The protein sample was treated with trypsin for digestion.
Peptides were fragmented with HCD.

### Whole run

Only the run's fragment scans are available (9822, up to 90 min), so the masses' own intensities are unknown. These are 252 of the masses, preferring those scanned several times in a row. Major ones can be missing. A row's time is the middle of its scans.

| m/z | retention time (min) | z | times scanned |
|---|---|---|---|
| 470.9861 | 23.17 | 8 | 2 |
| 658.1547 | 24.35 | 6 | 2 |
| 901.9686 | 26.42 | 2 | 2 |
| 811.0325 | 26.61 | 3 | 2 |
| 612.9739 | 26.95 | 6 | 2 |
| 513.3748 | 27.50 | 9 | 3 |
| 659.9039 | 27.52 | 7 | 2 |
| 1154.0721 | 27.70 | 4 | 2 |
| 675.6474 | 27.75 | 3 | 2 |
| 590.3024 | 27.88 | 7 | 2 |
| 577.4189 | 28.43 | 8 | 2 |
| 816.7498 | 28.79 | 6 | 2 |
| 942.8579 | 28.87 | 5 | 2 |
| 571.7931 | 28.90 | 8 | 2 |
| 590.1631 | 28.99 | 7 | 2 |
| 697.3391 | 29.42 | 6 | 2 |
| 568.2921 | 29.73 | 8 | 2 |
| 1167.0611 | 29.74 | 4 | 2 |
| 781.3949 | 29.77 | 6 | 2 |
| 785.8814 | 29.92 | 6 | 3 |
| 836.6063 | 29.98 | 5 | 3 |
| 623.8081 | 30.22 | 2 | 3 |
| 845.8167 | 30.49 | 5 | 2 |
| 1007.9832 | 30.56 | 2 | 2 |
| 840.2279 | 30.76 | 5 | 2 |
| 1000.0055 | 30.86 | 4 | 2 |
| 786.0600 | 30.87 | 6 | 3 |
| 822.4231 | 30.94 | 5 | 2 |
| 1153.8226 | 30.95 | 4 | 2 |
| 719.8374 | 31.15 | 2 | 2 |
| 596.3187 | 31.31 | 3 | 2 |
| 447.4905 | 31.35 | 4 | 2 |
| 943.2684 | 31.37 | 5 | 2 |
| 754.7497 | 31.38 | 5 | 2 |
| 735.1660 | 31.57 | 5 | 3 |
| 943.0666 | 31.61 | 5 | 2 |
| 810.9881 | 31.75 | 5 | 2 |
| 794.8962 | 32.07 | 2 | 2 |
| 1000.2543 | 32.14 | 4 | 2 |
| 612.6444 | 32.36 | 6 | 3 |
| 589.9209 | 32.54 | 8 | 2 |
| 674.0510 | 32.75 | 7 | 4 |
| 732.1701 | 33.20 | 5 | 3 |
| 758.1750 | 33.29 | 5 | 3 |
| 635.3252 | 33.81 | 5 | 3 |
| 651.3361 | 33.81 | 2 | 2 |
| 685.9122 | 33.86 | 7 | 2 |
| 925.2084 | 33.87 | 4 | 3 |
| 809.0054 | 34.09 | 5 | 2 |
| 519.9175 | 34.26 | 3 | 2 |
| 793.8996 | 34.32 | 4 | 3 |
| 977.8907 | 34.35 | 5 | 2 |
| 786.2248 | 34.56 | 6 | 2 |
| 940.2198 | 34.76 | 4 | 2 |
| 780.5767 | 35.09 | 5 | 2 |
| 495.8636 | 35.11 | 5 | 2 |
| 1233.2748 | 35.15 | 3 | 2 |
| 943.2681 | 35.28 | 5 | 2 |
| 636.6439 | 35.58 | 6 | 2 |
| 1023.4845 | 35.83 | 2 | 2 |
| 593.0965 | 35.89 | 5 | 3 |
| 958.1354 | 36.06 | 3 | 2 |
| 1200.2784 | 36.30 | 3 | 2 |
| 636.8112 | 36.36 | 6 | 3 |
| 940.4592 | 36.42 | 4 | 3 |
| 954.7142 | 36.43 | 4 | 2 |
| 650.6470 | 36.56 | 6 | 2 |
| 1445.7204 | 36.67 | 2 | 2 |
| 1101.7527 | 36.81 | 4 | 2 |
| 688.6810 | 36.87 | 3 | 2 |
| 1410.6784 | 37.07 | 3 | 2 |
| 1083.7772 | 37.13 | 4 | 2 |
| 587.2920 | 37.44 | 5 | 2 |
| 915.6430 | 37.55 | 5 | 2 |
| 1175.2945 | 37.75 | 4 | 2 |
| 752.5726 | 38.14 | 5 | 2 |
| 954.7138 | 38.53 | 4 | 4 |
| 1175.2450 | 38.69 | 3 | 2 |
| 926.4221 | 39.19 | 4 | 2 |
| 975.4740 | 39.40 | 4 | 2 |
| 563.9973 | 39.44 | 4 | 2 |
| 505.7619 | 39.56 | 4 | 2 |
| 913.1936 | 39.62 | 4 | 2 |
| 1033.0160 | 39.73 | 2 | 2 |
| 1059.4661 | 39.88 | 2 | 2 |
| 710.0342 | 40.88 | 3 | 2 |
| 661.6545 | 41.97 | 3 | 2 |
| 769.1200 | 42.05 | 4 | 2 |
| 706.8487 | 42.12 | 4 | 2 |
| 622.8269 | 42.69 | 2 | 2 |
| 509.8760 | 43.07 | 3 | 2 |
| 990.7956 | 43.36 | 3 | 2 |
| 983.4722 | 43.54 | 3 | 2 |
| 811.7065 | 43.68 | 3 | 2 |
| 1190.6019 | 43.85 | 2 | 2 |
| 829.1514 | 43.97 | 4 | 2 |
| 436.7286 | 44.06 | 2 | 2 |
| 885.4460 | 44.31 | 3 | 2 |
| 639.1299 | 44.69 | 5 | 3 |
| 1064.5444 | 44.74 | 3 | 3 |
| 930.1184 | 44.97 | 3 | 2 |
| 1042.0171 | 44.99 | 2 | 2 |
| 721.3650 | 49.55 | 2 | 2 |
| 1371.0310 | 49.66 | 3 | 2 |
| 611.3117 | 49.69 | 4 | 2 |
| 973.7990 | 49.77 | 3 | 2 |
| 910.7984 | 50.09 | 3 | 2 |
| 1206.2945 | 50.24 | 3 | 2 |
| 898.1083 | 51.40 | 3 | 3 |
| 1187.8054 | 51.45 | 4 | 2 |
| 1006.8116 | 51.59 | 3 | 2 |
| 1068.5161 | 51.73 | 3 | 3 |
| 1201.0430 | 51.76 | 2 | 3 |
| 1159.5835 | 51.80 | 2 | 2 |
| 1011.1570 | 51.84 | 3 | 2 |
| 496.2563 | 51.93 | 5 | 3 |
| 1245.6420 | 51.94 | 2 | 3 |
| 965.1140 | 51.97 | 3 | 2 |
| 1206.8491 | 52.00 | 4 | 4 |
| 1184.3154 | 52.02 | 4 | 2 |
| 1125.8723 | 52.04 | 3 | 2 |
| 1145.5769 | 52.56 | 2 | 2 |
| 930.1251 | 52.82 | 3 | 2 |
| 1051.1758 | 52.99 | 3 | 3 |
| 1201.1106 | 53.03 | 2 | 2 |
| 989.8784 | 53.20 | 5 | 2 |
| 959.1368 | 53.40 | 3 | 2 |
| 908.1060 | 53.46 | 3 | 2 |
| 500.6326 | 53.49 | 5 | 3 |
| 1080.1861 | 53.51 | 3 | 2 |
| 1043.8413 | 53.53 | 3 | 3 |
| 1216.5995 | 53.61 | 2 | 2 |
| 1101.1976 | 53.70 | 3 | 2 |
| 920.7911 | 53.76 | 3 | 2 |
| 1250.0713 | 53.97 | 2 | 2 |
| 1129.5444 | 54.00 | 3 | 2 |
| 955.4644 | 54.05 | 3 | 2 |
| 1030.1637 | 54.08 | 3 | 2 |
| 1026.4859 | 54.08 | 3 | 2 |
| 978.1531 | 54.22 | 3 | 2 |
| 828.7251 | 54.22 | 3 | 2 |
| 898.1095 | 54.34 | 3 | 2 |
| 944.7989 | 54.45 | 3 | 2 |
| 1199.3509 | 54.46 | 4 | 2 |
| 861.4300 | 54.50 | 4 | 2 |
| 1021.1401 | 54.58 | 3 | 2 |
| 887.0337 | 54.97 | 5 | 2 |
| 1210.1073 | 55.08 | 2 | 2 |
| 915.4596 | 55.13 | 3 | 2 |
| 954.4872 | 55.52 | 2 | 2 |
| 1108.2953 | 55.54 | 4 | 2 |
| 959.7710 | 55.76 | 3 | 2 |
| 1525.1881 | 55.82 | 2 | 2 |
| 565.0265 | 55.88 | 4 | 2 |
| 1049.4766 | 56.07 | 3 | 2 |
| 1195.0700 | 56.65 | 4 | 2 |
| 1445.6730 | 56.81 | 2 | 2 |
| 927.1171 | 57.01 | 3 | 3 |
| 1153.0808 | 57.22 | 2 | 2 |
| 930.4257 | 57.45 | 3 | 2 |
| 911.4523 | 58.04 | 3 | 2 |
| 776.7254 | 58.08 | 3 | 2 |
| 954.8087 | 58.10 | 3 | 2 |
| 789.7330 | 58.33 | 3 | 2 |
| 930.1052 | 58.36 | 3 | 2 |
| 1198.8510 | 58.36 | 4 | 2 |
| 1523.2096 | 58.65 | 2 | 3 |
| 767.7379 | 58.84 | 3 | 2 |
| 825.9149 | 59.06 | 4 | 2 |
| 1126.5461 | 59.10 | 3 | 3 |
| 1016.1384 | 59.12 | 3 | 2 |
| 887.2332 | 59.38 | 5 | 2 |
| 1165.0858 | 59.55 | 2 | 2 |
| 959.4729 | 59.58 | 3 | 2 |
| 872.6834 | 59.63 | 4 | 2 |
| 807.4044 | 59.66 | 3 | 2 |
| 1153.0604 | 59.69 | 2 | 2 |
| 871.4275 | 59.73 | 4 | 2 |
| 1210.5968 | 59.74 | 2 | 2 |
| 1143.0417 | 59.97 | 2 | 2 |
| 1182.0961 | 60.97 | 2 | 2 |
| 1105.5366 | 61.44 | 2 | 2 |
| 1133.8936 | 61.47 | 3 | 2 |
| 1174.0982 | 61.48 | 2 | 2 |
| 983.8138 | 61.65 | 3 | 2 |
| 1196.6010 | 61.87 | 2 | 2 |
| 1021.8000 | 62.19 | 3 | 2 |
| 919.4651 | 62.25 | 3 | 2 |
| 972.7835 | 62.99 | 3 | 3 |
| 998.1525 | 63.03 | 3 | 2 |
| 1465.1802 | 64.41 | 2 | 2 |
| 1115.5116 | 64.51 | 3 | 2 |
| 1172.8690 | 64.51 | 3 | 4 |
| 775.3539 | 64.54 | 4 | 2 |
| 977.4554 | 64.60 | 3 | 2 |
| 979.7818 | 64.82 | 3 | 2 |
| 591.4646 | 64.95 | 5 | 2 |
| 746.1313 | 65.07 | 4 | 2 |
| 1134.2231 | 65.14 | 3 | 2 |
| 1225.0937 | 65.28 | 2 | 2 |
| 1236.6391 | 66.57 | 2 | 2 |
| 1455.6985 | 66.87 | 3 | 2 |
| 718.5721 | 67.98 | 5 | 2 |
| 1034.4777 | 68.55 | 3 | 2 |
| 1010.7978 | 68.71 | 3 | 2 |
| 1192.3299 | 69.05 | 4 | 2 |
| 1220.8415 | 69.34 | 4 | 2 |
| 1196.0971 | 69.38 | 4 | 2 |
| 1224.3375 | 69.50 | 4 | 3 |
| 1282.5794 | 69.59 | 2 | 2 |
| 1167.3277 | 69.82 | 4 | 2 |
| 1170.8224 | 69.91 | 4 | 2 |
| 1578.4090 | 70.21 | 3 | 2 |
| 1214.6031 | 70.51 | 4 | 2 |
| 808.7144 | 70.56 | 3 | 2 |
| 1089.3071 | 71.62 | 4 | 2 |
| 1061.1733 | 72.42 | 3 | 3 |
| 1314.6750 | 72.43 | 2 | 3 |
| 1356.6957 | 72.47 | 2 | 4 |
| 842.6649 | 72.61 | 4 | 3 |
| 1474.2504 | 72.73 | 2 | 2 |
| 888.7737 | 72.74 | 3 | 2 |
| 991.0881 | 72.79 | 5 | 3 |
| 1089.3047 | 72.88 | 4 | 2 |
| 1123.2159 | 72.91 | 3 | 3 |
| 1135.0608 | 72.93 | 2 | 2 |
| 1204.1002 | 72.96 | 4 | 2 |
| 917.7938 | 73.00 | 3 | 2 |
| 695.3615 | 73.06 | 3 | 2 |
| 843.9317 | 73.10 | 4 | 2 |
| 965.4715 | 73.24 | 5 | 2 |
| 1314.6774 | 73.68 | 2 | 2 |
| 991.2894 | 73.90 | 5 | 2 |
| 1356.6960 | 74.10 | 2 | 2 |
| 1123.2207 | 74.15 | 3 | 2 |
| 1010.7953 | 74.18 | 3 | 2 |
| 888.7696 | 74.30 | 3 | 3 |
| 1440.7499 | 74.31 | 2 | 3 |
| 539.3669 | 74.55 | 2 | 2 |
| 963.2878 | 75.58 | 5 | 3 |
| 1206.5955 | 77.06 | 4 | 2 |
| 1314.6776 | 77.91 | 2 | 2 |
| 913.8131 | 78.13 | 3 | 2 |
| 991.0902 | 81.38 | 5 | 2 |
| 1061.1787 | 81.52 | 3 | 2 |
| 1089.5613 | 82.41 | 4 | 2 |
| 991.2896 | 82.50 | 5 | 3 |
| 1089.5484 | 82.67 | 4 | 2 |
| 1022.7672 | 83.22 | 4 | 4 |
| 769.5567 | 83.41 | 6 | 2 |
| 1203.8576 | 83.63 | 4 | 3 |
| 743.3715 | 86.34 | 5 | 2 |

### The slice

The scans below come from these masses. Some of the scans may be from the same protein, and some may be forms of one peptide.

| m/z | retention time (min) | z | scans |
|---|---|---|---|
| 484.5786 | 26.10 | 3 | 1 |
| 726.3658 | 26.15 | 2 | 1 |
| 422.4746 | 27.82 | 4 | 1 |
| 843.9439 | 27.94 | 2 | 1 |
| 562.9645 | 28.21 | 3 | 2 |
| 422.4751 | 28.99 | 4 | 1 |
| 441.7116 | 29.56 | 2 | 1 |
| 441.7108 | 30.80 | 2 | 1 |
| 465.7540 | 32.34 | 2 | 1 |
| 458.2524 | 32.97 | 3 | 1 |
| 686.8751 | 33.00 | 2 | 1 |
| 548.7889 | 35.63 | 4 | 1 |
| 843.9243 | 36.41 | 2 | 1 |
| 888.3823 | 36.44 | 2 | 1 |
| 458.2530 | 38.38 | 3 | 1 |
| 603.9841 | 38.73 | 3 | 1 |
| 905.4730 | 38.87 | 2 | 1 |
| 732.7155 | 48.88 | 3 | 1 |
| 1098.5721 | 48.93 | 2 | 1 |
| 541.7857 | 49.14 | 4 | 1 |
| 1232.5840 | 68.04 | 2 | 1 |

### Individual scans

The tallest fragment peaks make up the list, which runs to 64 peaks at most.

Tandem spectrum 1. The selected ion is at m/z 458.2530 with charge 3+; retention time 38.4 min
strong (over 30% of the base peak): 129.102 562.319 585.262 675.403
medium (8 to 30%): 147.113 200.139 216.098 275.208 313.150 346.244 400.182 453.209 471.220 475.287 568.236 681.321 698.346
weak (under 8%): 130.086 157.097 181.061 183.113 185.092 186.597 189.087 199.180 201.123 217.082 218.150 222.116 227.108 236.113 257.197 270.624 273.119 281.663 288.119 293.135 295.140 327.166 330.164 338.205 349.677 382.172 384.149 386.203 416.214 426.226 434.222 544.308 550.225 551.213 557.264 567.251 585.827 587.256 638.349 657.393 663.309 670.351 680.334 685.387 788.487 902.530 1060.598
Candidate: PSQSANLLSEAKK [very high]
Identified fragments: [(562.32, "y5"), (585.26, "b6"), (129.10, "y1-H2O"), (675.40, "y6"), (200.14, "internal AK"), (698.35, "b7"), (568.24, "b6-NH3"), (346.24, "y3"), (400.18, "b4"), (275.21, "y2"), (471.22, "b5"), (475.29, "y4"), (313.15, "b3"), (453.21, "b5-H2O"), (681.32, "b7-NH3"), (147.11, "y1"), (216.10, "internal SQ"), (295.14, "b3-H2O"), (567.25, "b6-H2O"), (217.08, "internal SE"), (788.49, "y7"), (382.17, "b4-H2O"), (670.35, "a7"), (157.10, "a2"), (281.66, "y5^2"), (288.12, "internal SEA"), (338.21, "y6^2"), (185.09, "b2"), (1060.60, "y10"), (680.33, "b7-H2O"), (902.53, "y8"), (130.09, "y1-NH3"), (183.11, "internal LS-H2O"), (544.31, "y5-H2O"), (657.39, "y6-H2O"), (416.21, "internal SEAK"), (273.12, "internal SAN"), (257.20, "y2-H2O"), (189.09, "internal SE-CO"), (557.26, "a6"), (201.12, "internal LS"), (330.16, "internal LSE"), (638.35, "y12^2"), (585.83, "y11-H2O^2"), (386.20, "internal SANL")]

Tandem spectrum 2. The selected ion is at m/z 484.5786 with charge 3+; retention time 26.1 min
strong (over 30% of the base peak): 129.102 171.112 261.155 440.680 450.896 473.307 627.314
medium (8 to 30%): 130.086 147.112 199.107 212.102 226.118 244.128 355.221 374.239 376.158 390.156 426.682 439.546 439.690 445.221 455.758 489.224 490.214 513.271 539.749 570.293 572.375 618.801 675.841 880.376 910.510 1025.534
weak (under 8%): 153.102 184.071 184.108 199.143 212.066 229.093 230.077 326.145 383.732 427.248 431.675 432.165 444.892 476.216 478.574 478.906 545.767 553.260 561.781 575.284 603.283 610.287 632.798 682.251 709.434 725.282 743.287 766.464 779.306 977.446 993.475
Candidate: TPNNDGSGHVVLNK [very high]
Identified fragments: [(450.90, "y13^3"), (129.10, "y1-H2O"), (261.16, "y2"), (473.31, "y4"), (440.68, "b9^2"), (171.11, "a2"), (627.31, "y12^2"), (147.11, "y1"), (374.24, "y3"), (572.38, "y5"), (130.09, "y1-NH3"), (570.29, "y11^2"), (212.10, "internal PN"), (455.76, "y9^2"), (490.21, "b10^2"), (618.80, "y12-NH3^2"), (199.11, "b2"), (513.27, "y10^2"), (539.75, "b11^2"), (244.13, "y2-NH3"), (675.84, "y13^2"), (910.51, "y9"), (355.22, "y6^2"), (1025.53, "y10"), (229.09, "internal NN"), (478.91, "precursor-NH3^3"), (184.11, "internal PN-CO"), (383.73, "y7^2"), (432.17, "b9-NH3^2"), (725.28, "b8-H2O"), (743.29, "b8"), (561.78, "y11-NH3^2"), (427.25, "y8^2"), (230.08, "internal ND"), (431.68, "b9-H2O^2"), (709.43, "y6"), (199.14, "internal VV"), (326.15, "internal PNN"), (478.57, "precursor-H2O^3")]

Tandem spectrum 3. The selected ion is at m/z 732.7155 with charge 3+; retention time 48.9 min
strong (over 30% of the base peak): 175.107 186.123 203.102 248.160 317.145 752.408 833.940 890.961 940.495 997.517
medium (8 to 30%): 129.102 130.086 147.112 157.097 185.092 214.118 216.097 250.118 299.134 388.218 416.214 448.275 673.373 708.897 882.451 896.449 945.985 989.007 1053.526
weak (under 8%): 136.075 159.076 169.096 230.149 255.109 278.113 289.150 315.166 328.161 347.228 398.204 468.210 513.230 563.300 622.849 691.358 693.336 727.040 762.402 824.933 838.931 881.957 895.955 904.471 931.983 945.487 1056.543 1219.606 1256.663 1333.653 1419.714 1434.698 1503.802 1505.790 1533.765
Candidate: TTNVNYSATALRAAAQDTVTK [very high]
Identified fragments: [(890.96, "y17^2"), (752.41, "y15^2"), (833.94, "y16^2"), (248.16, "y2"), (997.52, "y19^2"), (175.11, "a2"), (317.15, "b3"), (203.10, "b2"), (186.12, "internal NV-CO"), (940.50, "y18^2"), (130.09, "y1-NH3"), (299.13, "b3-H2O"), (214.12, "internal NV"), (185.09, "b2-H2O"), (448.28, "y4"), (416.21, "b4"), (708.90, "y14^2"), (147.11, "y1"), (216.10, "internal TN"), (882.45, "y17-NH3^2"), (388.22, "a4"), (989.01, "y19-NH3^2"), (129.10, "y1-H2O"), (673.37, "y13^2"), (250.12, "internal NY-CO"), (347.23, "y3"), (230.15, "y2-H2O"), (278.11, "internal NY"), (328.16, "internal NVN"), (881.96, "y17-H2O^2"), (1503.80, "y15"), (563.30, "y5"), (727.04, "precursor-NH3^3"), (622.85, "y12^2"), (159.08, "internal SA"), (289.15, "a3"), (931.98, "y18-NH3^2"), (824.93, "y16-H2O^2"), (762.40, "y7"), (513.23, "b5-NH3"), (904.47, "y9"), (136.08, "immonium Y"), (398.20, "b4-H2O"), (315.17, "internal TNV"), (691.36, "y6")]

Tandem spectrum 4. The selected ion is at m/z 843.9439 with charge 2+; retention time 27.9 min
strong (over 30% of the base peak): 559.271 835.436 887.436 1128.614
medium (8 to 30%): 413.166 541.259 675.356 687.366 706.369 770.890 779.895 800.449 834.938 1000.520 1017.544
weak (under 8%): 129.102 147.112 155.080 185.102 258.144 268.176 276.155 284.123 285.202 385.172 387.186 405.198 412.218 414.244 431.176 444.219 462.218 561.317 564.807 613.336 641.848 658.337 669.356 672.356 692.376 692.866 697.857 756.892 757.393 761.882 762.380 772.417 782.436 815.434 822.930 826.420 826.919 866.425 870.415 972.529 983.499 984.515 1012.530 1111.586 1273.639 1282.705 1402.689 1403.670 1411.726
Candidate: KREFNPDLKPGEEK [very high]
Identified fragments: [(559.27, "y5"), (1128.61, "b9"), (887.44, "b7"), (835.44, "precursor-NH3^2"), (779.90, "y13^2"), (834.94, "precursor-H2O^2"), (800.45, "y7"), (770.89, "b13^2"), (1000.52, "b8"), (706.37, "b12^2"), (413.17, "internal PGEE"), (687.37, "y6"), (541.26, "y5-H2O"), (675.36, "b5"), (276.16, "y2"), (129.10, "y1-H2O"), (284.12, "internal PGE"), (462.22, "y4"), (1012.53, "y9"), (1411.73, "b12"), (1111.59, "b9-NH3"), (258.14, "y2-H2O"), (1402.69, "y12"), (268.18, "b2-NH3"), (613.34, "b10^2"), (564.81, "b9^2"), (285.20, "b2"), (405.20, "y3"), (762.38, "b13-NH3^2"), (387.19, "y3-H2O"), (870.42, "b7-NH3"), (561.32, "b4"), (761.88, "b13-H2O^2"), (1273.64, "y11"), (147.11, "y1"), (972.53, "a8"), (444.22, "b7^2"), (155.08, "internal PG"), (983.50, "b8-NH3"), (697.86, "b12-NH3^2"), (412.22, "internal KPGE"), (414.24, "b3"), (669.36, "y6-H2O"), (641.85, "b11^2"), (782.44, "y7-H2O")]

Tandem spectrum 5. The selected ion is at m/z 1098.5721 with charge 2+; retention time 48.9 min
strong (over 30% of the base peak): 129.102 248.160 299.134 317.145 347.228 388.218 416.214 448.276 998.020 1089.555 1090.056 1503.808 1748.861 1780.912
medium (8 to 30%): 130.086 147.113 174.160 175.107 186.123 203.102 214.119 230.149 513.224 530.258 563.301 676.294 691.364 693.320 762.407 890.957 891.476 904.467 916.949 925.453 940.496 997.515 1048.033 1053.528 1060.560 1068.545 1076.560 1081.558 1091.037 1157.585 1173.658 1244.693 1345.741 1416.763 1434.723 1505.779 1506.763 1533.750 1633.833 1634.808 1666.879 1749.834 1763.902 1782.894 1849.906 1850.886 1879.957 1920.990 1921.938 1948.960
Same neutral mass as scan 3, at another charge and at about the same time. Recurring here: that scan's y5, y6, y7, y9, y15, y17^2, y18^2 and y19^2.
Candidate: TTNVNYSATALRAAAQDTVTK [very high]
Identified fragments: [(248.16, "y2"), (1090.06, "precursor-NH3^2"), (317.15, "b3"), (448.28, "y4"), (1503.81, "y15"), (1780.91, "y17"), (1748.86, "b17"), (1089.56, "precursor-H2O^2"), (416.21, "b4"), (299.13, "b3-H2O"), (347.23, "y3"), (388.22, "a4"), (129.10, "y1-H2O"), (998.02, "y19^2 M+1"), (1666.88, "y16"), (1948.96, "b19"), (147.11, "y1"), (1505.78, "b15"), (997.52, "y19^2"), (693.32, "b6"), (1416.76, "y14"), (530.26, "b5"), (563.30, "y5"), (230.15, "y2-H2O"), (1434.72, "b14"), (1345.74, "y13"), (203.10, "b2"), (762.41, "y7"), (890.96, "y17^2"), (676.29, "b6-NH3"), (130.09, "y1-NH3"), (1244.69, "y12"), (186.12, "internal NV-CO"), (214.12, "internal NV"), (1633.83, "b16"), (940.50, "y18^2"), (1849.91, "b18"), (513.22, "b5-NH3"), (691.36, "y6"), (925.45, "b18^2"), (1060.56, "y10"), (1763.90, "y17-NH3"), (175.11, "a2"), (1048.03, "y20^2"), (1879.96, "y18"), (904.47, "y9"), (1173.66, "y11"), (916.95, "b18-NH3^2")]

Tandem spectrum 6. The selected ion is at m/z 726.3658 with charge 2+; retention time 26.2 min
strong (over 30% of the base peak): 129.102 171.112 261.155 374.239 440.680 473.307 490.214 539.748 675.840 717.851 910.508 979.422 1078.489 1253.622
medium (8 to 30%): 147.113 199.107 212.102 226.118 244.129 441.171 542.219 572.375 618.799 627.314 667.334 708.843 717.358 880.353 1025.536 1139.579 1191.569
The same neutral mass as scan 2, in a different charge state and at about the same time. The peaks in common include that scan's y2, y3, y4, y5, y9, y10, y12^2 and y13^2.
Candidate: TPNNDGSGHVVLNK [very high]
Identified fragments: [(675.84, "y13^2"), (129.10, "y1-H2O"), (261.16, "y2"), (374.24, "y3"), (440.68, "b9^2"), (490.21, "b10^2"), (717.85, "precursor-NH3^2"), (1253.62, "y12"), (473.31, "y4"), (910.51, "y9"), (171.11, "a2"), (539.75, "b11^2"), (1078.49, "b11"), (979.42, "b10"), (1139.58, "y11"), (199.11, "b2"), (880.35, "b9"), (1025.54, "y10"), (147.11, "y1"), (667.33, "y13-NH3^2"), (627.31, "y12^2"), (717.36, "precursor-H2O^2"), (1191.57, "b12"), (542.22, "b5"), (572.38, "y5"), (212.10, "internal PN"), (244.13, "y2-NH3"), (441.17, "internal PNND"), (618.80, "y12-NH3^2")]

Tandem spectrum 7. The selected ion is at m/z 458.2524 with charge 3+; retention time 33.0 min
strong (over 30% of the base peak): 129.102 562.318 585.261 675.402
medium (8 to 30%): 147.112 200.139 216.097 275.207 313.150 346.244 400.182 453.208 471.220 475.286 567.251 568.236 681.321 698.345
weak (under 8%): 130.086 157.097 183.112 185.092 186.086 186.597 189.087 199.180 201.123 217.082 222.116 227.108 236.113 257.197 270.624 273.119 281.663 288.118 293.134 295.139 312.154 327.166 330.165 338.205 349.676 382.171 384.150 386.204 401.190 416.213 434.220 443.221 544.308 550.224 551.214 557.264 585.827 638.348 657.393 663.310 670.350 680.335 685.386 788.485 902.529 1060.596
Same precursor as scan 1, but 5 min earlier. Recurring here: that scan's y5, y5^2, y6, y6^2, y7, y8, y10 and y12^2.
Candidate: PSQSANLLSEAKK [very high]
Identified fragments: [(562.32, "y5"), (585.26, "b6"), (675.40, "y6"), (129.10, "y1-H2O"), (698.35, "b7"), (200.14, "internal AK"), (568.24, "b6-NH3"), (346.24, "y3"), (400.18, "b4"), (471.22, "b5"), (275.21, "y2"), (475.29, "y4"), (313.15, "b3"), (216.10, "internal SQ"), (681.32, "b7-NH3"), (453.21, "b5-H2O"), (147.11, "y1"), (567.25, "b6-H2O"), (788.49, "y7"), (670.35, "a7"), (217.08, "internal SE"), (281.66, "y5^2"), (295.14, "b3-H2O"), (382.17, "b4-H2O"), (1060.60, "y10"), (288.12, "internal SEA"), (157.10, "a2"), (338.21, "y6^2"), (680.34, "b7-H2O"), (902.53, "y8"), (185.09, "b2"), (130.09, "y1-NH3"), (416.21, "internal SEAK"), (638.35, "y12^2"), (544.31, "y5-H2O"), (657.39, "y6-H2O"), (183.11, "internal LS-H2O"), (273.12, "internal SAN"), (557.26, "a6"), (189.09, "internal SE-CO"), (330.17, "internal LSE"), (201.12, "internal LS"), (443.22, "a5"), (257.20, "y2-H2O"), (386.20, "internal SANL"), (186.09, "internal AN"), (312.15, "internal LSE-H2O"), (585.83, "y11-H2O^2")]

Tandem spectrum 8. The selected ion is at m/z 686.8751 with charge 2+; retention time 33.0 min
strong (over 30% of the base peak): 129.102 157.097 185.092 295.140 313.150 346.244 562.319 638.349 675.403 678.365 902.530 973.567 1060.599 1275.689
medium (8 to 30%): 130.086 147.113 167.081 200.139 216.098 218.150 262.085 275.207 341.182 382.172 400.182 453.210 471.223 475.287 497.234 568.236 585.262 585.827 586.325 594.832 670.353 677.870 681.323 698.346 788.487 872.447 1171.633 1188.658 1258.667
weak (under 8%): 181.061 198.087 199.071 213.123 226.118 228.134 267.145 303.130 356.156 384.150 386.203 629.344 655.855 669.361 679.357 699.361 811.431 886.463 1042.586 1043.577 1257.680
Same neutral mass as scan 7, at another charge and at about the same time. The peaks in common include that scan's y3, y4, y5, y6, y7, y8, y10 and y12^2.
Candidate: PSQSANLLSEAKK [very high]
Identified fragments: [(129.10, "y1-H2O"), (1060.60, "y10"), (295.14, "b3-H2O"), (1275.69, "y12"), (562.32, "y5"), (185.09, "b2"), (157.10, "a2"), (902.53, "y8"), (675.40, "y6"), (973.57, "y9"), (313.15, "b3"), (678.37, "precursor-NH3^2"), (638.35, "y12^2"), (346.24, "y3"), (1188.66, "y11"), (586.33, "y11-NH3^2"), (147.11, "y1"), (275.21, "y2"), (216.10, "internal SQ"), (200.14, "internal AK"), (400.18, "b4"), (788.49, "y7"), (585.83, "y11-H2O^2"), (698.35, "b7"), (677.87, "precursor-H2O^2"), (475.29, "y4"), (585.26, "b6"), (1171.63, "y11-NH3"), (594.83, "y11^2"), (382.17, "b4-H2O"), (130.09, "y1-NH3"), (453.21, "b5-H2O"), (471.22, "b5"), (568.24, "b6-NH3"), (167.08, "b2-H2O"), (1258.67, "y12-NH3"), (670.35, "a7"), (681.32, "b7-NH3"), (228.13, "internal NL"), (386.20, "internal SANL"), (303.13, "internal SQS"), (629.34, "y12-H2O^2"), (1043.58, "y10-NH3"), (811.43, "b8"), (1042.59, "y10-H2O"), (1257.68, "y12-H2O"), (198.09, "internal SQ-H2O")]

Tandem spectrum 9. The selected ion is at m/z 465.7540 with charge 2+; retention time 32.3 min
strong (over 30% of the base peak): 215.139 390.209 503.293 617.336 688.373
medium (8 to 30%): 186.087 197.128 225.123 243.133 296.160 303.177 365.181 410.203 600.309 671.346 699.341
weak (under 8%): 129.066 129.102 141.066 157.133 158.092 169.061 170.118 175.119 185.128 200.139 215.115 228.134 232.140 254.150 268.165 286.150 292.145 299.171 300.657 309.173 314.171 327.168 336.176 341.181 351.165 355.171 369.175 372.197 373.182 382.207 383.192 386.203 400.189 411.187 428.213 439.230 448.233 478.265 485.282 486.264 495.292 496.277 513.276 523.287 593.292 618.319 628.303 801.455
Candidate: ELANISAGR [very high]
Identified fragments: [(688.37, "y7"), (390.21, "y4"), (215.14, "a2"), (617.34, "y6"), (503.29, "y5"), (243.13, "b2"), (303.18, "y3"), (186.09, "internal AN"), (671.35, "y7-NH3"), (600.31, "y6-NH3"), (296.16, "b3-H2O"), (225.12, "b2-H2O"), (410.20, "b4-H2O"), (200.14, "internal NI-CO"), (232.14, "y2"), (523.29, "b5-H2O"), (428.21, "b4"), (175.12, "y1"), (314.17, "b3"), (299.17, "internal LAN"), (373.18, "y4-NH3"), (158.09, "y1-NH3"), (228.13, "internal NI"), (801.46, "y8"), (215.12, "y2-NH3"), (411.19, "b4-NH3"), (485.28, "y5-H2O"), (185.13, "internal LA"), (157.13, "internal LA-CO"), (286.15, "y3-NH3"), (336.18, "y7-NH3^2"), (300.66, "y6-NH3^2"), (129.07, "internal AG"), (372.20, "y4-H2O"), (309.17, "y6^2"), (386.20, "internal ANIS"), (486.26, "y5-NH3")]

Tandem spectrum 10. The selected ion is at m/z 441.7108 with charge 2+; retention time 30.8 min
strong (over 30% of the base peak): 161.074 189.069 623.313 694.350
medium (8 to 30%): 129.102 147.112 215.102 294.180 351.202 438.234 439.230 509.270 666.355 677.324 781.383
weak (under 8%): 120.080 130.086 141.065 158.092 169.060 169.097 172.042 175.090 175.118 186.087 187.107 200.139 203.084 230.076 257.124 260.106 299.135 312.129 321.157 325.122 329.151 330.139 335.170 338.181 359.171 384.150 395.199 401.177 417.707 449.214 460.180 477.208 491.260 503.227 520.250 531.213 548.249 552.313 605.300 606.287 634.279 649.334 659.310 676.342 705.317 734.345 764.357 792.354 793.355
Candidate: GMANASGFK [very high]
Identified fragments: [(694.35, "y7"), (161.07, "a2"), (623.31, "y6"), (189.07, "b2"), (509.27, "y5"), (438.23, "y4"), (351.20, "y3"), (129.10, "y1-H2O"), (147.11, "y1"), (294.18, "y2"), (677.32, "y7-NH3"), (186.09, "internal AN"), (606.29, "y6-NH3"), (260.11, "b3"), (130.09, "y1-NH3"), (676.34, "y7-H2O"), (175.09, "internal MA-CO"), (158.09, "internal AN-CO"), (120.08, "immonium F"), (257.12, "internal ANA"), (203.08, "internal MA"), (330.14, "internal NASG"), (605.30, "y6-H2O"), (491.26, "y5-H2O")]
Probable second peptide in the scan: VDNLTYR, 2+, precursor 440.73. Ions: y1 175.12, b2 215.10, y2 338.18, y3 439.23, y4 552.31, y5 666.36, y6 781.38

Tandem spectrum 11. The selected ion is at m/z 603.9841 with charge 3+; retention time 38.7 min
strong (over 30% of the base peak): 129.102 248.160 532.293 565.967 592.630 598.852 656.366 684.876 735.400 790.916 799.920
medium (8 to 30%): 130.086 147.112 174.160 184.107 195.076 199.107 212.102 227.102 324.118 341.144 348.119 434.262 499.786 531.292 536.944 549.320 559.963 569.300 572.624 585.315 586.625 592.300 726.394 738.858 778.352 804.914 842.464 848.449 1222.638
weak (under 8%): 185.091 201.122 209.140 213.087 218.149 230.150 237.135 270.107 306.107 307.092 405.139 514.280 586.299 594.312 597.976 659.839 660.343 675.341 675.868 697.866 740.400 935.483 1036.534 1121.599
Candidate: NPETGDVVRPPVDSVTK [very high]
Identified fragments: [(735.40, "y14^2"), (684.88, "y13^2"), (565.97, "y16^3"), (129.10, "y1-H2O"), (799.92, "y15^2"), (656.37, "y12^2"), (248.16, "y2"), (790.92, "y15-H2O^2"), (598.85, "y11^2"), (147.11, "y1"), (549.32, "y10^2"), (842.46, "y8"), (195.08, "b2-NH3"), (130.09, "y1-NH3"), (212.10, "b2"), (227.10, "internal PE"), (199.11, "internal PE-CO"), (434.26, "y4"), (341.14, "b3"), (324.12, "b3-NH3"), (726.39, "y14-H2O^2"), (499.79, "y9^2"), (848.45, "y16^2"), (184.11, "a2"), (675.87, "y13-H2O^2"), (230.15, "y2-H2O"), (597.98, "precursor-H2O^3"), (201.12, "internal VT")]

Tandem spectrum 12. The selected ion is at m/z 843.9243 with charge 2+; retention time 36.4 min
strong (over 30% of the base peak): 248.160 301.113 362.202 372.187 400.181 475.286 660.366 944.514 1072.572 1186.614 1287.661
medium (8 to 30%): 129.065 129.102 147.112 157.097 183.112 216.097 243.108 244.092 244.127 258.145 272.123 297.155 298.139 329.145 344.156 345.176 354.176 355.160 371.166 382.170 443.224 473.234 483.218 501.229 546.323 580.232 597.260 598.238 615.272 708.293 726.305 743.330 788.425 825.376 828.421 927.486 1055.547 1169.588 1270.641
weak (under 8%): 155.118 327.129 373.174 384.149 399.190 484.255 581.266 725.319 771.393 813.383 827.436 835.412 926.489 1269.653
Candidate: GADGVTNQVGQNALNTK [very high]
Identified fragments: [(1287.66, "y12"), (944.51, "y9"), (372.19, "a5"), (301.11, "b4"), (362.20, "y3"), (1186.61, "y11"), (400.18, "b5"), (660.37, "y6"), (475.29, "y4"), (248.16, "y2"), (1072.57, "y10"), (546.32, "y5"), (1270.64, "y12-NH3"), (726.31, "b8-NH3"), (1055.55, "y10-NH3"), (244.09, "b3"), (344.16, "internal TNQ"), (129.07, "b2"), (828.42, "y8-NH3"), (129.10, "y1-H2O"), (501.23, "b6"), (483.22, "b6-H2O"), (147.11, "y1"), (743.33, "b8"), (788.43, "y7"), (615.27, "b7"), (473.23, "a6"), (1169.59, "y11-NH3"), (243.11, "internal NQ"), (345.18, "y3-NH3"), (443.22, "internal VTNQ"), (927.49, "y9-NH3"), (216.10, "a3"), (597.26, "b7-H2O"), (272.12, "internal DGV"), (825.38, "b9-NH3"), (371.17, "internal GQNA"), (382.17, "b5-H2O"), (157.10, "internal GV"), (258.15, "internal GVT"), (373.17, "internal DGVT"), (725.32, "b8-H2O"), (827.44, "y8-H2O"), (1269.65, "y12-H2O"), (771.39, "y7-NH3"), (835.41, "precursor-NH3^2")]

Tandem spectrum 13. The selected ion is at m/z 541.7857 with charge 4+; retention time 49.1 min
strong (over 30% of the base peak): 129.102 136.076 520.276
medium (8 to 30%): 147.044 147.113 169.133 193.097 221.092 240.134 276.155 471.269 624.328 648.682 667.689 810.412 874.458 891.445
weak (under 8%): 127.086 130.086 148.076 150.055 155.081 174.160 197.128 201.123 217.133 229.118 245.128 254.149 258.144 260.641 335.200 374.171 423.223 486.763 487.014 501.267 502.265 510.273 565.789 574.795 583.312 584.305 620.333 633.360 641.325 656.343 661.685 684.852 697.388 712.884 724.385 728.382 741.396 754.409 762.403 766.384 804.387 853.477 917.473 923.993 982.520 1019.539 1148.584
Candidate: YGPVKGDSIVEKEEIPFEK [very high]
Identified fragments: [(136.08, "immonium Y"), (520.28, "y4"), (129.10, "y1-H2O"), (667.69, "y18^3"), (221.09, "b2"), (874.46, "y15^2"), (193.10, "a2"), (891.45, "y7"), (147.11, "y1"), (624.33, "y10^2"), (169.13, "internal PV-CO"), (648.68, "y17^3"), (810.41, "y14^2"), (276.16, "y2"), (258.14, "y2-H2O"), (510.27, "y8^2"), (155.08, "internal GP"), (260.64, "y4^2"), (374.17, "internal PFE"), (804.39, "b8"), (423.22, "y3"), (766.38, "b14^2"), (762.40, "y6"), (1019.54, "y8"), (130.09, "y1-NH3"), (1148.58, "y9"), (245.13, "internal PF"), (127.09, "internal GP-CO"), (197.13, "internal PV"), (633.36, "y5"), (217.13, "internal PF-CO"), (574.80, "y9^2"), (923.99, "y16^2"), (254.15, "internal GPV"), (565.79, "y9-H2O^2"), (583.31, "y15^3"), (201.12, "internal SI"), (486.76, "y17^4"), (584.31, "internal PVKGDS"), (502.27, "y4-H2O"), (917.47, "b9"), (501.27, "y8-H2O^2"), (229.12, "internal VE"), (724.39, "y12^2"), (487.01, "y17^4 M+1")]

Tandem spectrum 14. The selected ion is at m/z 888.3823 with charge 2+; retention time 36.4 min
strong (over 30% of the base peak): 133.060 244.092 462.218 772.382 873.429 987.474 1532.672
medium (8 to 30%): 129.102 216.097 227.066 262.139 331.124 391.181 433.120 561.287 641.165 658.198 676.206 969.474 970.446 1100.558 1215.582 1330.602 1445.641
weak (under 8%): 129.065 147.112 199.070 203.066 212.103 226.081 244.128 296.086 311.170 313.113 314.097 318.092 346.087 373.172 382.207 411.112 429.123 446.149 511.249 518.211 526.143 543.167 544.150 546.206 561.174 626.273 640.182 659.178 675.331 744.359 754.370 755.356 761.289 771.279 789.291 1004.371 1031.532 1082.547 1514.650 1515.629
Candidate: DQSDDDINTPNVAEDK [very high]
Identified fragments: [(772.38, "y7"), (987.47, "y9"), (244.09, "b2"), (462.22, "y4"), (873.43, "y8"), (1532.67, "y14"), (1100.56, "y10"), (1445.64, "y13"), (227.07, "b2-NH3"), (433.12, "internal SDDD"), (676.21, "b6"), (262.14, "y2"), (1330.60, "y12"), (1215.58, "y11"), (331.12, "b3"), (970.45, "y9-NH3"), (129.10, "y1-H2O"), (391.18, "y3"), (658.20, "b6-H2O"), (969.47, "y9-H2O"), (561.29, "y5"), (216.10, "a2"), (544.15, "b5-NH3"), (226.08, "b2-H2O"), (446.15, "b4"), (626.27, "internal PNVAED"), (789.29, "b7"), (373.17, "y3-H2O"), (561.17, "b5"), (675.33, "y6"), (659.18, "b6-NH3"), (147.11, "y1"), (761.29, "a7"), (311.17, "internal PNV"), (1004.37, "b9"), (203.07, "internal SD"), (314.10, "b3-NH3"), (429.12, "b4-NH3"), (511.25, "internal PNVAE"), (382.21, "internal PNVA"), (771.28, "b7-H2O"), (754.37, "y7-H2O"), (755.36, "y7-NH3"), (346.09, "internal DDD"), (313.11, "b3-H2O"), (543.17, "b5-H2O"), (212.10, "internal PN"), (318.09, "internal SDD"), (1515.63, "y14-NH3"), (244.13, "y2-H2O"), (1082.55, "y10-H2O")]

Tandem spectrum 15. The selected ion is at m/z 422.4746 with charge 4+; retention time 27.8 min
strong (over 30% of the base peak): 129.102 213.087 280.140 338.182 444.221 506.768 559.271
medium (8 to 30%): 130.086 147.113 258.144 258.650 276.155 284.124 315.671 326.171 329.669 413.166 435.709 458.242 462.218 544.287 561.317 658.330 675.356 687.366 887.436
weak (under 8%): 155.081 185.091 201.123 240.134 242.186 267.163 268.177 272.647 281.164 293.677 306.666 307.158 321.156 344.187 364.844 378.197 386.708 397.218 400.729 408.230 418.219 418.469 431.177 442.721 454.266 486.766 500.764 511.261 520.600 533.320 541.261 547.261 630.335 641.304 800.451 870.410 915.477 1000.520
The same neutral mass as scan 4, in a different charge state and at about the same time. The peaks in common include that scan's b7^2, b8, y1, y2, y4, y5, y6 and y7.
Candidate: KREFNPDLKPGEEK [very high]
Identified fragments: [(129.10, "y1-H2O"), (559.27, "y5"), (444.22, "b7^2"), (506.77, "y9^2"), (280.14, "y5^2"), (338.18, "b5^2"), (213.09, "internal PD"), (675.36, "b5"), (329.67, "b5-NH3^2"), (561.32, "b4"), (658.33, "b5-NH3"), (462.22, "y4"), (887.44, "b7"), (413.17, "internal PGEE"), (276.16, "y2"), (284.12, "internal PGE"), (458.24, "y8^2"), (258.14, "b6^3"), (147.11, "y1"), (326.17, "internal PDL"), (544.29, "b4-NH3"), (687.37, "y6"), (435.71, "b7-NH3^2"), (130.09, "y1-NH3"), (541.26, "y5-H2O"), (915.48, "y8"), (242.19, "internal LK"), (500.76, "b8^2"), (800.45, "y7"), (533.32, "a4"), (185.09, "internal PD-CO"), (400.73, "y7^2"), (386.71, "b6^2"), (870.41, "b7-NH3"), (397.22, "b3-NH3"), (1000.52, "b8"), (454.27, "internal PDLK"), (268.18, "b2-NH3"), (155.08, "internal PG"), (344.19, "y6^2"), (281.16, "b4^2"), (418.47, "precursor-NH3^4 M+1"), (418.22, "precursor-NH3^4"), (272.65, "b4-NH3^2"), (547.26, "internal REFN"), (378.20, "b6-NH3^2")]

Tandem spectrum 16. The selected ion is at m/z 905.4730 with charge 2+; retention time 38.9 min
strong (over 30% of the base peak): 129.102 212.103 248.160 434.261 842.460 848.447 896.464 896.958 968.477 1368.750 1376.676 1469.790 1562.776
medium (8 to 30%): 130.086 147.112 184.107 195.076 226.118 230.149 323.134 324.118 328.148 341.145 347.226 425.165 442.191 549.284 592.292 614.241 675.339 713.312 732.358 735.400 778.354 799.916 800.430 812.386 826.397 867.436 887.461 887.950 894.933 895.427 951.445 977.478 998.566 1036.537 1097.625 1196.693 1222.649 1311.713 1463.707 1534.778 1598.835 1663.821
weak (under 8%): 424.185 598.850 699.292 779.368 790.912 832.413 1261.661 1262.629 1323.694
Same neutral mass as scan 11, in a different charge state and at about the same time. Shared peaks include scan 11's y1, y2, y4, y8, y11^2, y14^2, y15^2 and y16^2.
Candidate: NPETGDVVRPPVDSVTK [very high]
Identified fragments: [(896.96, "precursor-NH3^2"), (848.45, "y16^2"), (248.16, "y2"), (129.10, "y1-H2O"), (1469.79, "y14"), (1368.75, "y13"), (842.46, "y8"), (212.10, "b2"), (896.46, "precursor-H2O^2"), (968.48, "b9"), (1376.68, "b13"), (434.26, "y4"), (1562.78, "b15"), (341.15, "b3"), (147.11, "y1"), (998.57, "y9"), (1598.84, "y15"), (1097.63, "y10"), (735.40, "y14^2"), (799.92, "y15^2"), (324.12, "b3-NH3"), (1196.69, "y11"), (442.19, "b4"), (732.36, "b14^2"), (184.11, "a2"), (1311.71, "y12"), (1534.78, "a15"), (614.24, "b6"), (195.08, "b2-NH3"), (230.15, "y2-H2O"), (1463.71, "b14"), (549.28, "y5"), (130.09, "y1-NH3"), (425.17, "b4-NH3"), (323.13, "b3-H2O"), (713.31, "b7"), (951.45, "b9-NH3"), (812.39, "b8"), (1663.82, "b16"), (347.23, "y3"), (328.15, "internal PET"), (424.19, "b4-H2O"), (832.41, "b16^2"), (598.85, "y11^2"), (790.91, "y15-H2O^2"), (1261.66, "b12")]

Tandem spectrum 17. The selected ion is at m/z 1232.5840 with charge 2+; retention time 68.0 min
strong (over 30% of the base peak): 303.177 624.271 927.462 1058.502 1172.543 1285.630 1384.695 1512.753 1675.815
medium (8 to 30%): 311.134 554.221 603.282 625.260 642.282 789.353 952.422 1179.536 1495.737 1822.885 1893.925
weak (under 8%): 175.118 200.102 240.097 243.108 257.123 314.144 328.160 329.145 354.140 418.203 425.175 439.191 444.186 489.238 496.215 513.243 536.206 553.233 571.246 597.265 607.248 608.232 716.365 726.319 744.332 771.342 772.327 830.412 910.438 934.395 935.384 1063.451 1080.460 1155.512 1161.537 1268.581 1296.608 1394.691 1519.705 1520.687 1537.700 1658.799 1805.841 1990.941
Candidate: EAQQNAFYQVLNMPNLNADQR [very high]
Identified fragments: [(927.46, "y8"), (1285.63, "y11"), (1172.54, "y10"), (303.18, "y2"), (1675.82, "y14"), (1512.75, "y13"), (1058.50, "y9"), (624.27, "b6-H2O"), (1384.70, "y12"), (1822.89, "y15"), (642.28, "b6"), (625.26, "b6-NH3"), (1893.93, "y16"), (311.13, "b3-H2O"), (603.28, "y5"), (1495.74, "y13-NH3"), (789.35, "b7"), (1179.54, "b10"), (554.22, "b5-NH3"), (175.12, "y1"), (772.33, "b7-NH3"), (1537.70, "b13"), (489.24, "y4"), (553.23, "b5-H2O"), (257.12, "internal QQ"), (418.20, "y3"), (1155.51, "y10-NH3"), (439.19, "b4-H2O"), (314.14, "internal QNA"), (243.11, "internal QN"), (716.37, "y6"), (771.34, "b7-H2O"), (830.41, "y7"), (328.16, "internal AQQ"), (571.25, "b5"), (329.15, "b3"), (910.44, "y8-NH3"), (1520.69, "b13-NH3"), (934.40, "b8-H2O"), (1063.45, "b9-NH3"), (935.38, "b8-NH3"), (496.22, "internal NAFY"), (200.10, "internal AQ"), (1658.80, "y14-NH3"), (1161.54, "b10-H2O"), (1519.71, "b13-H2O"), (1990.94, "y17-NH3")]

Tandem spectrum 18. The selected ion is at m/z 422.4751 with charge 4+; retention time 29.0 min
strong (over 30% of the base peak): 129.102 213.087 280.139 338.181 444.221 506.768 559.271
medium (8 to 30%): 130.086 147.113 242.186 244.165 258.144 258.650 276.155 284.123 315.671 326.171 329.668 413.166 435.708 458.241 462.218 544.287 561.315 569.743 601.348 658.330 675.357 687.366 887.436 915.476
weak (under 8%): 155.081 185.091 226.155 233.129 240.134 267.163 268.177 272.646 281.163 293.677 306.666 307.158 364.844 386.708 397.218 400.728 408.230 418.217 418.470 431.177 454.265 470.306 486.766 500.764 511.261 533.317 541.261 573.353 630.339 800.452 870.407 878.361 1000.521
The same neutral mass as scan 4, at another charge. Shared peaks include scan 4's b7^2, b8, y1, y2, y4, y5, y6 and y7.
Candidate: KREFNPDLKPGEEK [very high]
Identified fragments: [(129.10, "y1-H2O"), (559.27, "y5"), (444.22, "b7^2"), (280.14, "y5^2"), (338.18, "b5^2"), (506.77, "y9^2"), (213.09, "internal PD"), (675.36, "b5"), (329.67, "b5-NH3^2"), (561.32, "b4"), (658.33, "b5-NH3"), (462.22, "y4"), (887.44, "b7"), (413.17, "internal PGEE"), (147.11, "y1"), (276.16, "y2"), (458.24, "y8^2"), (544.29, "b4-NH3"), (284.12, "internal PGE"), (258.14, "b6^3"), (130.09, "y1-NH3"), (326.17, "internal PDL"), (435.71, "b7-NH3^2"), (687.37, "y6"), (242.19, "internal LK"), (915.48, "y8"), (500.76, "b8^2"), (541.26, "y5-H2O"), (400.73, "y7^2"), (800.45, "y7"), (185.09, "internal PD-CO"), (533.32, "a4"), (1000.52, "b8"), (870.41, "b7-NH3"), (397.22, "b3-NH3"), (418.47, "precursor-NH3^4 M+1"), (418.22, "precursor-NH3^4"), (454.27, "internal PDLK"), (386.71, "b6^2"), (268.18, "b2-NH3"), (226.16, "internal KP"), (155.08, "internal PG"), (281.16, "b4^2"), (272.65, "b4-NH3^2")]

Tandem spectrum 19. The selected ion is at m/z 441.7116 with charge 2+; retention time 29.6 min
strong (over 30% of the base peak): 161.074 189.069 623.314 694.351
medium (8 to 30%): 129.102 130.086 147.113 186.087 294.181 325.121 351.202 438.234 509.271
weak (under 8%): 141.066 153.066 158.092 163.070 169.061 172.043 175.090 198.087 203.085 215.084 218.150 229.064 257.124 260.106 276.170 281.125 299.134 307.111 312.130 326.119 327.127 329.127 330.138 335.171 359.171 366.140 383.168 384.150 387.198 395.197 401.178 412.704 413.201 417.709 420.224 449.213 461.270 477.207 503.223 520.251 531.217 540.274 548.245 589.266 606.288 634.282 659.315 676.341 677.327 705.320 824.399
The same precursor as scan 10. Shared peaks include that scan's b3, y1, y2, y3, y4, y5, y6 and y7.
Candidate: GMANASGFK [very high]
Identified fragments: [(694.35, "y7"), (161.07, "a2"), (189.07, "b2"), (623.31, "y6"), (509.27, "y5"), (438.23, "y4"), (351.20, "y3"), (129.10, "y1-H2O"), (147.11, "y1"), (294.18, "y2"), (186.09, "internal AN"), (130.09, "y1-NH3"), (677.33, "y7-NH3"), (606.29, "y6-NH3"), (260.11, "b3"), (175.09, "internal MA-CO"), (257.12, "internal ANA"), (676.34, "y7-H2O"), (203.09, "internal MA"), (158.09, "internal AN-CO"), (420.22, "y4-H2O"), (413.20, "y8^2"), (276.17, "y2-H2O"), (330.14, "internal NASG")]

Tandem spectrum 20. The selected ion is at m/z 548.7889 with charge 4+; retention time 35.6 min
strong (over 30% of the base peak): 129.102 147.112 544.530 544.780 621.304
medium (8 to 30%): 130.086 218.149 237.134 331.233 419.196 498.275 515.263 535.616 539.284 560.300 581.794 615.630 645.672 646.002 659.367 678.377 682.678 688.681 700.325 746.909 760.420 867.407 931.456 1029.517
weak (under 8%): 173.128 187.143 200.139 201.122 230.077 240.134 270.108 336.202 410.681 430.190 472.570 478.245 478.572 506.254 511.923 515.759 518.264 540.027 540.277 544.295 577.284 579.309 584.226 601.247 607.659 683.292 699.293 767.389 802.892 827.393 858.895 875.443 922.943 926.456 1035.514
Candidate: KEDGNGVHVVKPGDTVNDIAK [very high]
Identified fragments: [(129.10, "y1-H2O"), (544.53, "precursor-NH3^4"), (621.30, "b18^3"), (544.78, "precursor-NH3^4 M+1"), (147.11, "y1"), (218.15, "y2"), (1029.52, "y10"), (498.28, "y14^3"), (130.09, "y1-NH3"), (688.68, "y20^3"), (419.20, "b8^2"), (560.30, "y5"), (515.26, "y10^2"), (646.00, "y19^3 M+1"), (746.91, "y14^2"), (682.68, "b20^3"), (931.46, "b18^2"), (331.23, "y3"), (700.33, "b7"), (645.67, "y19^3"), (760.42, "y7"), (678.38, "y13^2"), (237.13, "internal VH"), (659.37, "y6"), (601.25, "b6"), (200.14, "y2-H2O"), (579.31, "y11^2"), (683.29, "b7-NH3"), (410.68, "b8-NH3^2"), (240.13, "b2-H2O"), (478.25, "b14^3"), (270.11, "internal PGD"), (584.23, "b6-NH3"), (511.92, "b15^3"), (230.08, "internal ND"), (201.12, "y2-NH3"), (1035.51, "b10"), (506.25, "y10-H2O^2"), (518.26, "b10^2"), (767.39, "b15^2"), (922.94, "b18-NH3^2"), (875.44, "y8"), (430.19, "b4"), (336.20, "internal VHV")]

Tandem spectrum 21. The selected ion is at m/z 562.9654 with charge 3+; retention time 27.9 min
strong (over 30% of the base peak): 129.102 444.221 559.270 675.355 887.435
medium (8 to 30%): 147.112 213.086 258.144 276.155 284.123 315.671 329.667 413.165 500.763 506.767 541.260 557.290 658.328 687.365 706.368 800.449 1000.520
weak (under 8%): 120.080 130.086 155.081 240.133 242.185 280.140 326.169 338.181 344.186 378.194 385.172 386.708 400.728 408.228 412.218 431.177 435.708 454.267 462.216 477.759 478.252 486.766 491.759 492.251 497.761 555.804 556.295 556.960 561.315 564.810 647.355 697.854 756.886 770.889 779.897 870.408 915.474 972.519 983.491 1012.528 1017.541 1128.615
Same neutral mass as scan 4, at another charge and at about the same time. Shared peaks include that scan's y1, y2, y4, y5, y6, y7, y9 and y13^2.
Candidate: KREFNPDLKPGEEK [very high]
Identified fragments: [(559.27, "y5"), (129.10, "y1-H2O"), (887.44, "b7"), (444.22, "b7^2"), (675.36, "b5"), (1000.52, "b8"), (506.77, "y9^2"), (276.16, "y2"), (557.29, "precursor-NH3^3"), (687.37, "y6"), (329.67, "b5-NH3^2"), (800.45, "y7"), (147.11, "y1"), (213.09, "internal PD"), (413.17, "internal PGEE"), (706.37, "b12^2"), (658.33, "b5-NH3"), (258.14, "y2-H2O"), (284.12, "internal PGE"), (541.26, "y5-H2O"), (500.76, "b8^2"), (242.19, "internal LK"), (400.73, "y7^2"), (770.89, "b13^2"), (1012.53, "y9"), (915.47, "y8"), (130.09, "y1-NH3"), (564.81, "b9^2"), (870.41, "b7-NH3"), (1128.62, "b9"), (462.22, "y4"), (386.71, "b6^2"), (561.32, "b4"), (338.18, "b5^2"), (435.71, "b7-NH3^2"), (280.14, "y5^2"), (556.96, "precursor-H2O^3"), (344.19, "y6^2"), (972.52, "a8"), (779.90, "y13^2"), (556.30, "b9-NH3^2"), (983.49, "b8-NH3"), (326.17, "internal PDL"), (378.19, "b6-NH3^2"), (155.08, "internal PG"), (555.80, "b9-H2O^2"), (412.22, "internal KPGE"), (120.08, "immonium F"), (497.76, "y9-H2O^2"), (697.85, "b12-NH3^2"), (491.76, "b8-H2O^2"), (492.25, "b8-NH3^2"), (454.27, "internal PDLK")]

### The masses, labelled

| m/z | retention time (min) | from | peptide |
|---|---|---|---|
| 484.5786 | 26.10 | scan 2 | TPNNDGSGHVVLNK |
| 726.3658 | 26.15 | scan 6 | TPNNDGSGHVVLNK |
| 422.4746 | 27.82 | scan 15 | KREFNPDLKPGEEK |
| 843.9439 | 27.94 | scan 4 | KREFNPDLKPGEEK |
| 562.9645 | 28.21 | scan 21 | KREFNPDLKPGEEK |
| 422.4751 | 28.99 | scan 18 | KREFNPDLKPGEEK |
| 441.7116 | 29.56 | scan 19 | GMANASGFK |
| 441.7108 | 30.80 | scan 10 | GMANASGFK |
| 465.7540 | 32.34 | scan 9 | ELANISAGR |
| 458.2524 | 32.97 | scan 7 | PSQSANLLSEAKK |
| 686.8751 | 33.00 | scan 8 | PSQSANLLSEAKK |
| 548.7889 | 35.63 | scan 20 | KEDGNGVHVVKPGDTVNDIAK |
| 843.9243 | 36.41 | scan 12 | GADGVTNQVGQNALNTK |
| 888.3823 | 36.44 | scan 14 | DQSDDDINTPNVAEDK |
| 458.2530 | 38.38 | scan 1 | PSQSANLLSEAKK |
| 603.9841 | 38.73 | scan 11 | NPETGDVVRPPVDSVTK |
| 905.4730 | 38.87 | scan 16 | NPETGDVVRPPVDSVTK |
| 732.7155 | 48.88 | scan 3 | TTNVNYSATALRAAAQDTVTK |
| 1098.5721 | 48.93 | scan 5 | TTNVNYSATALRAAAQDTVTK |
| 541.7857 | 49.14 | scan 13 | YGPVKGDSIVEKEEIPFEK |
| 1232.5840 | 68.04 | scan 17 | EAQQNAFYQVLNMPNLNADQR |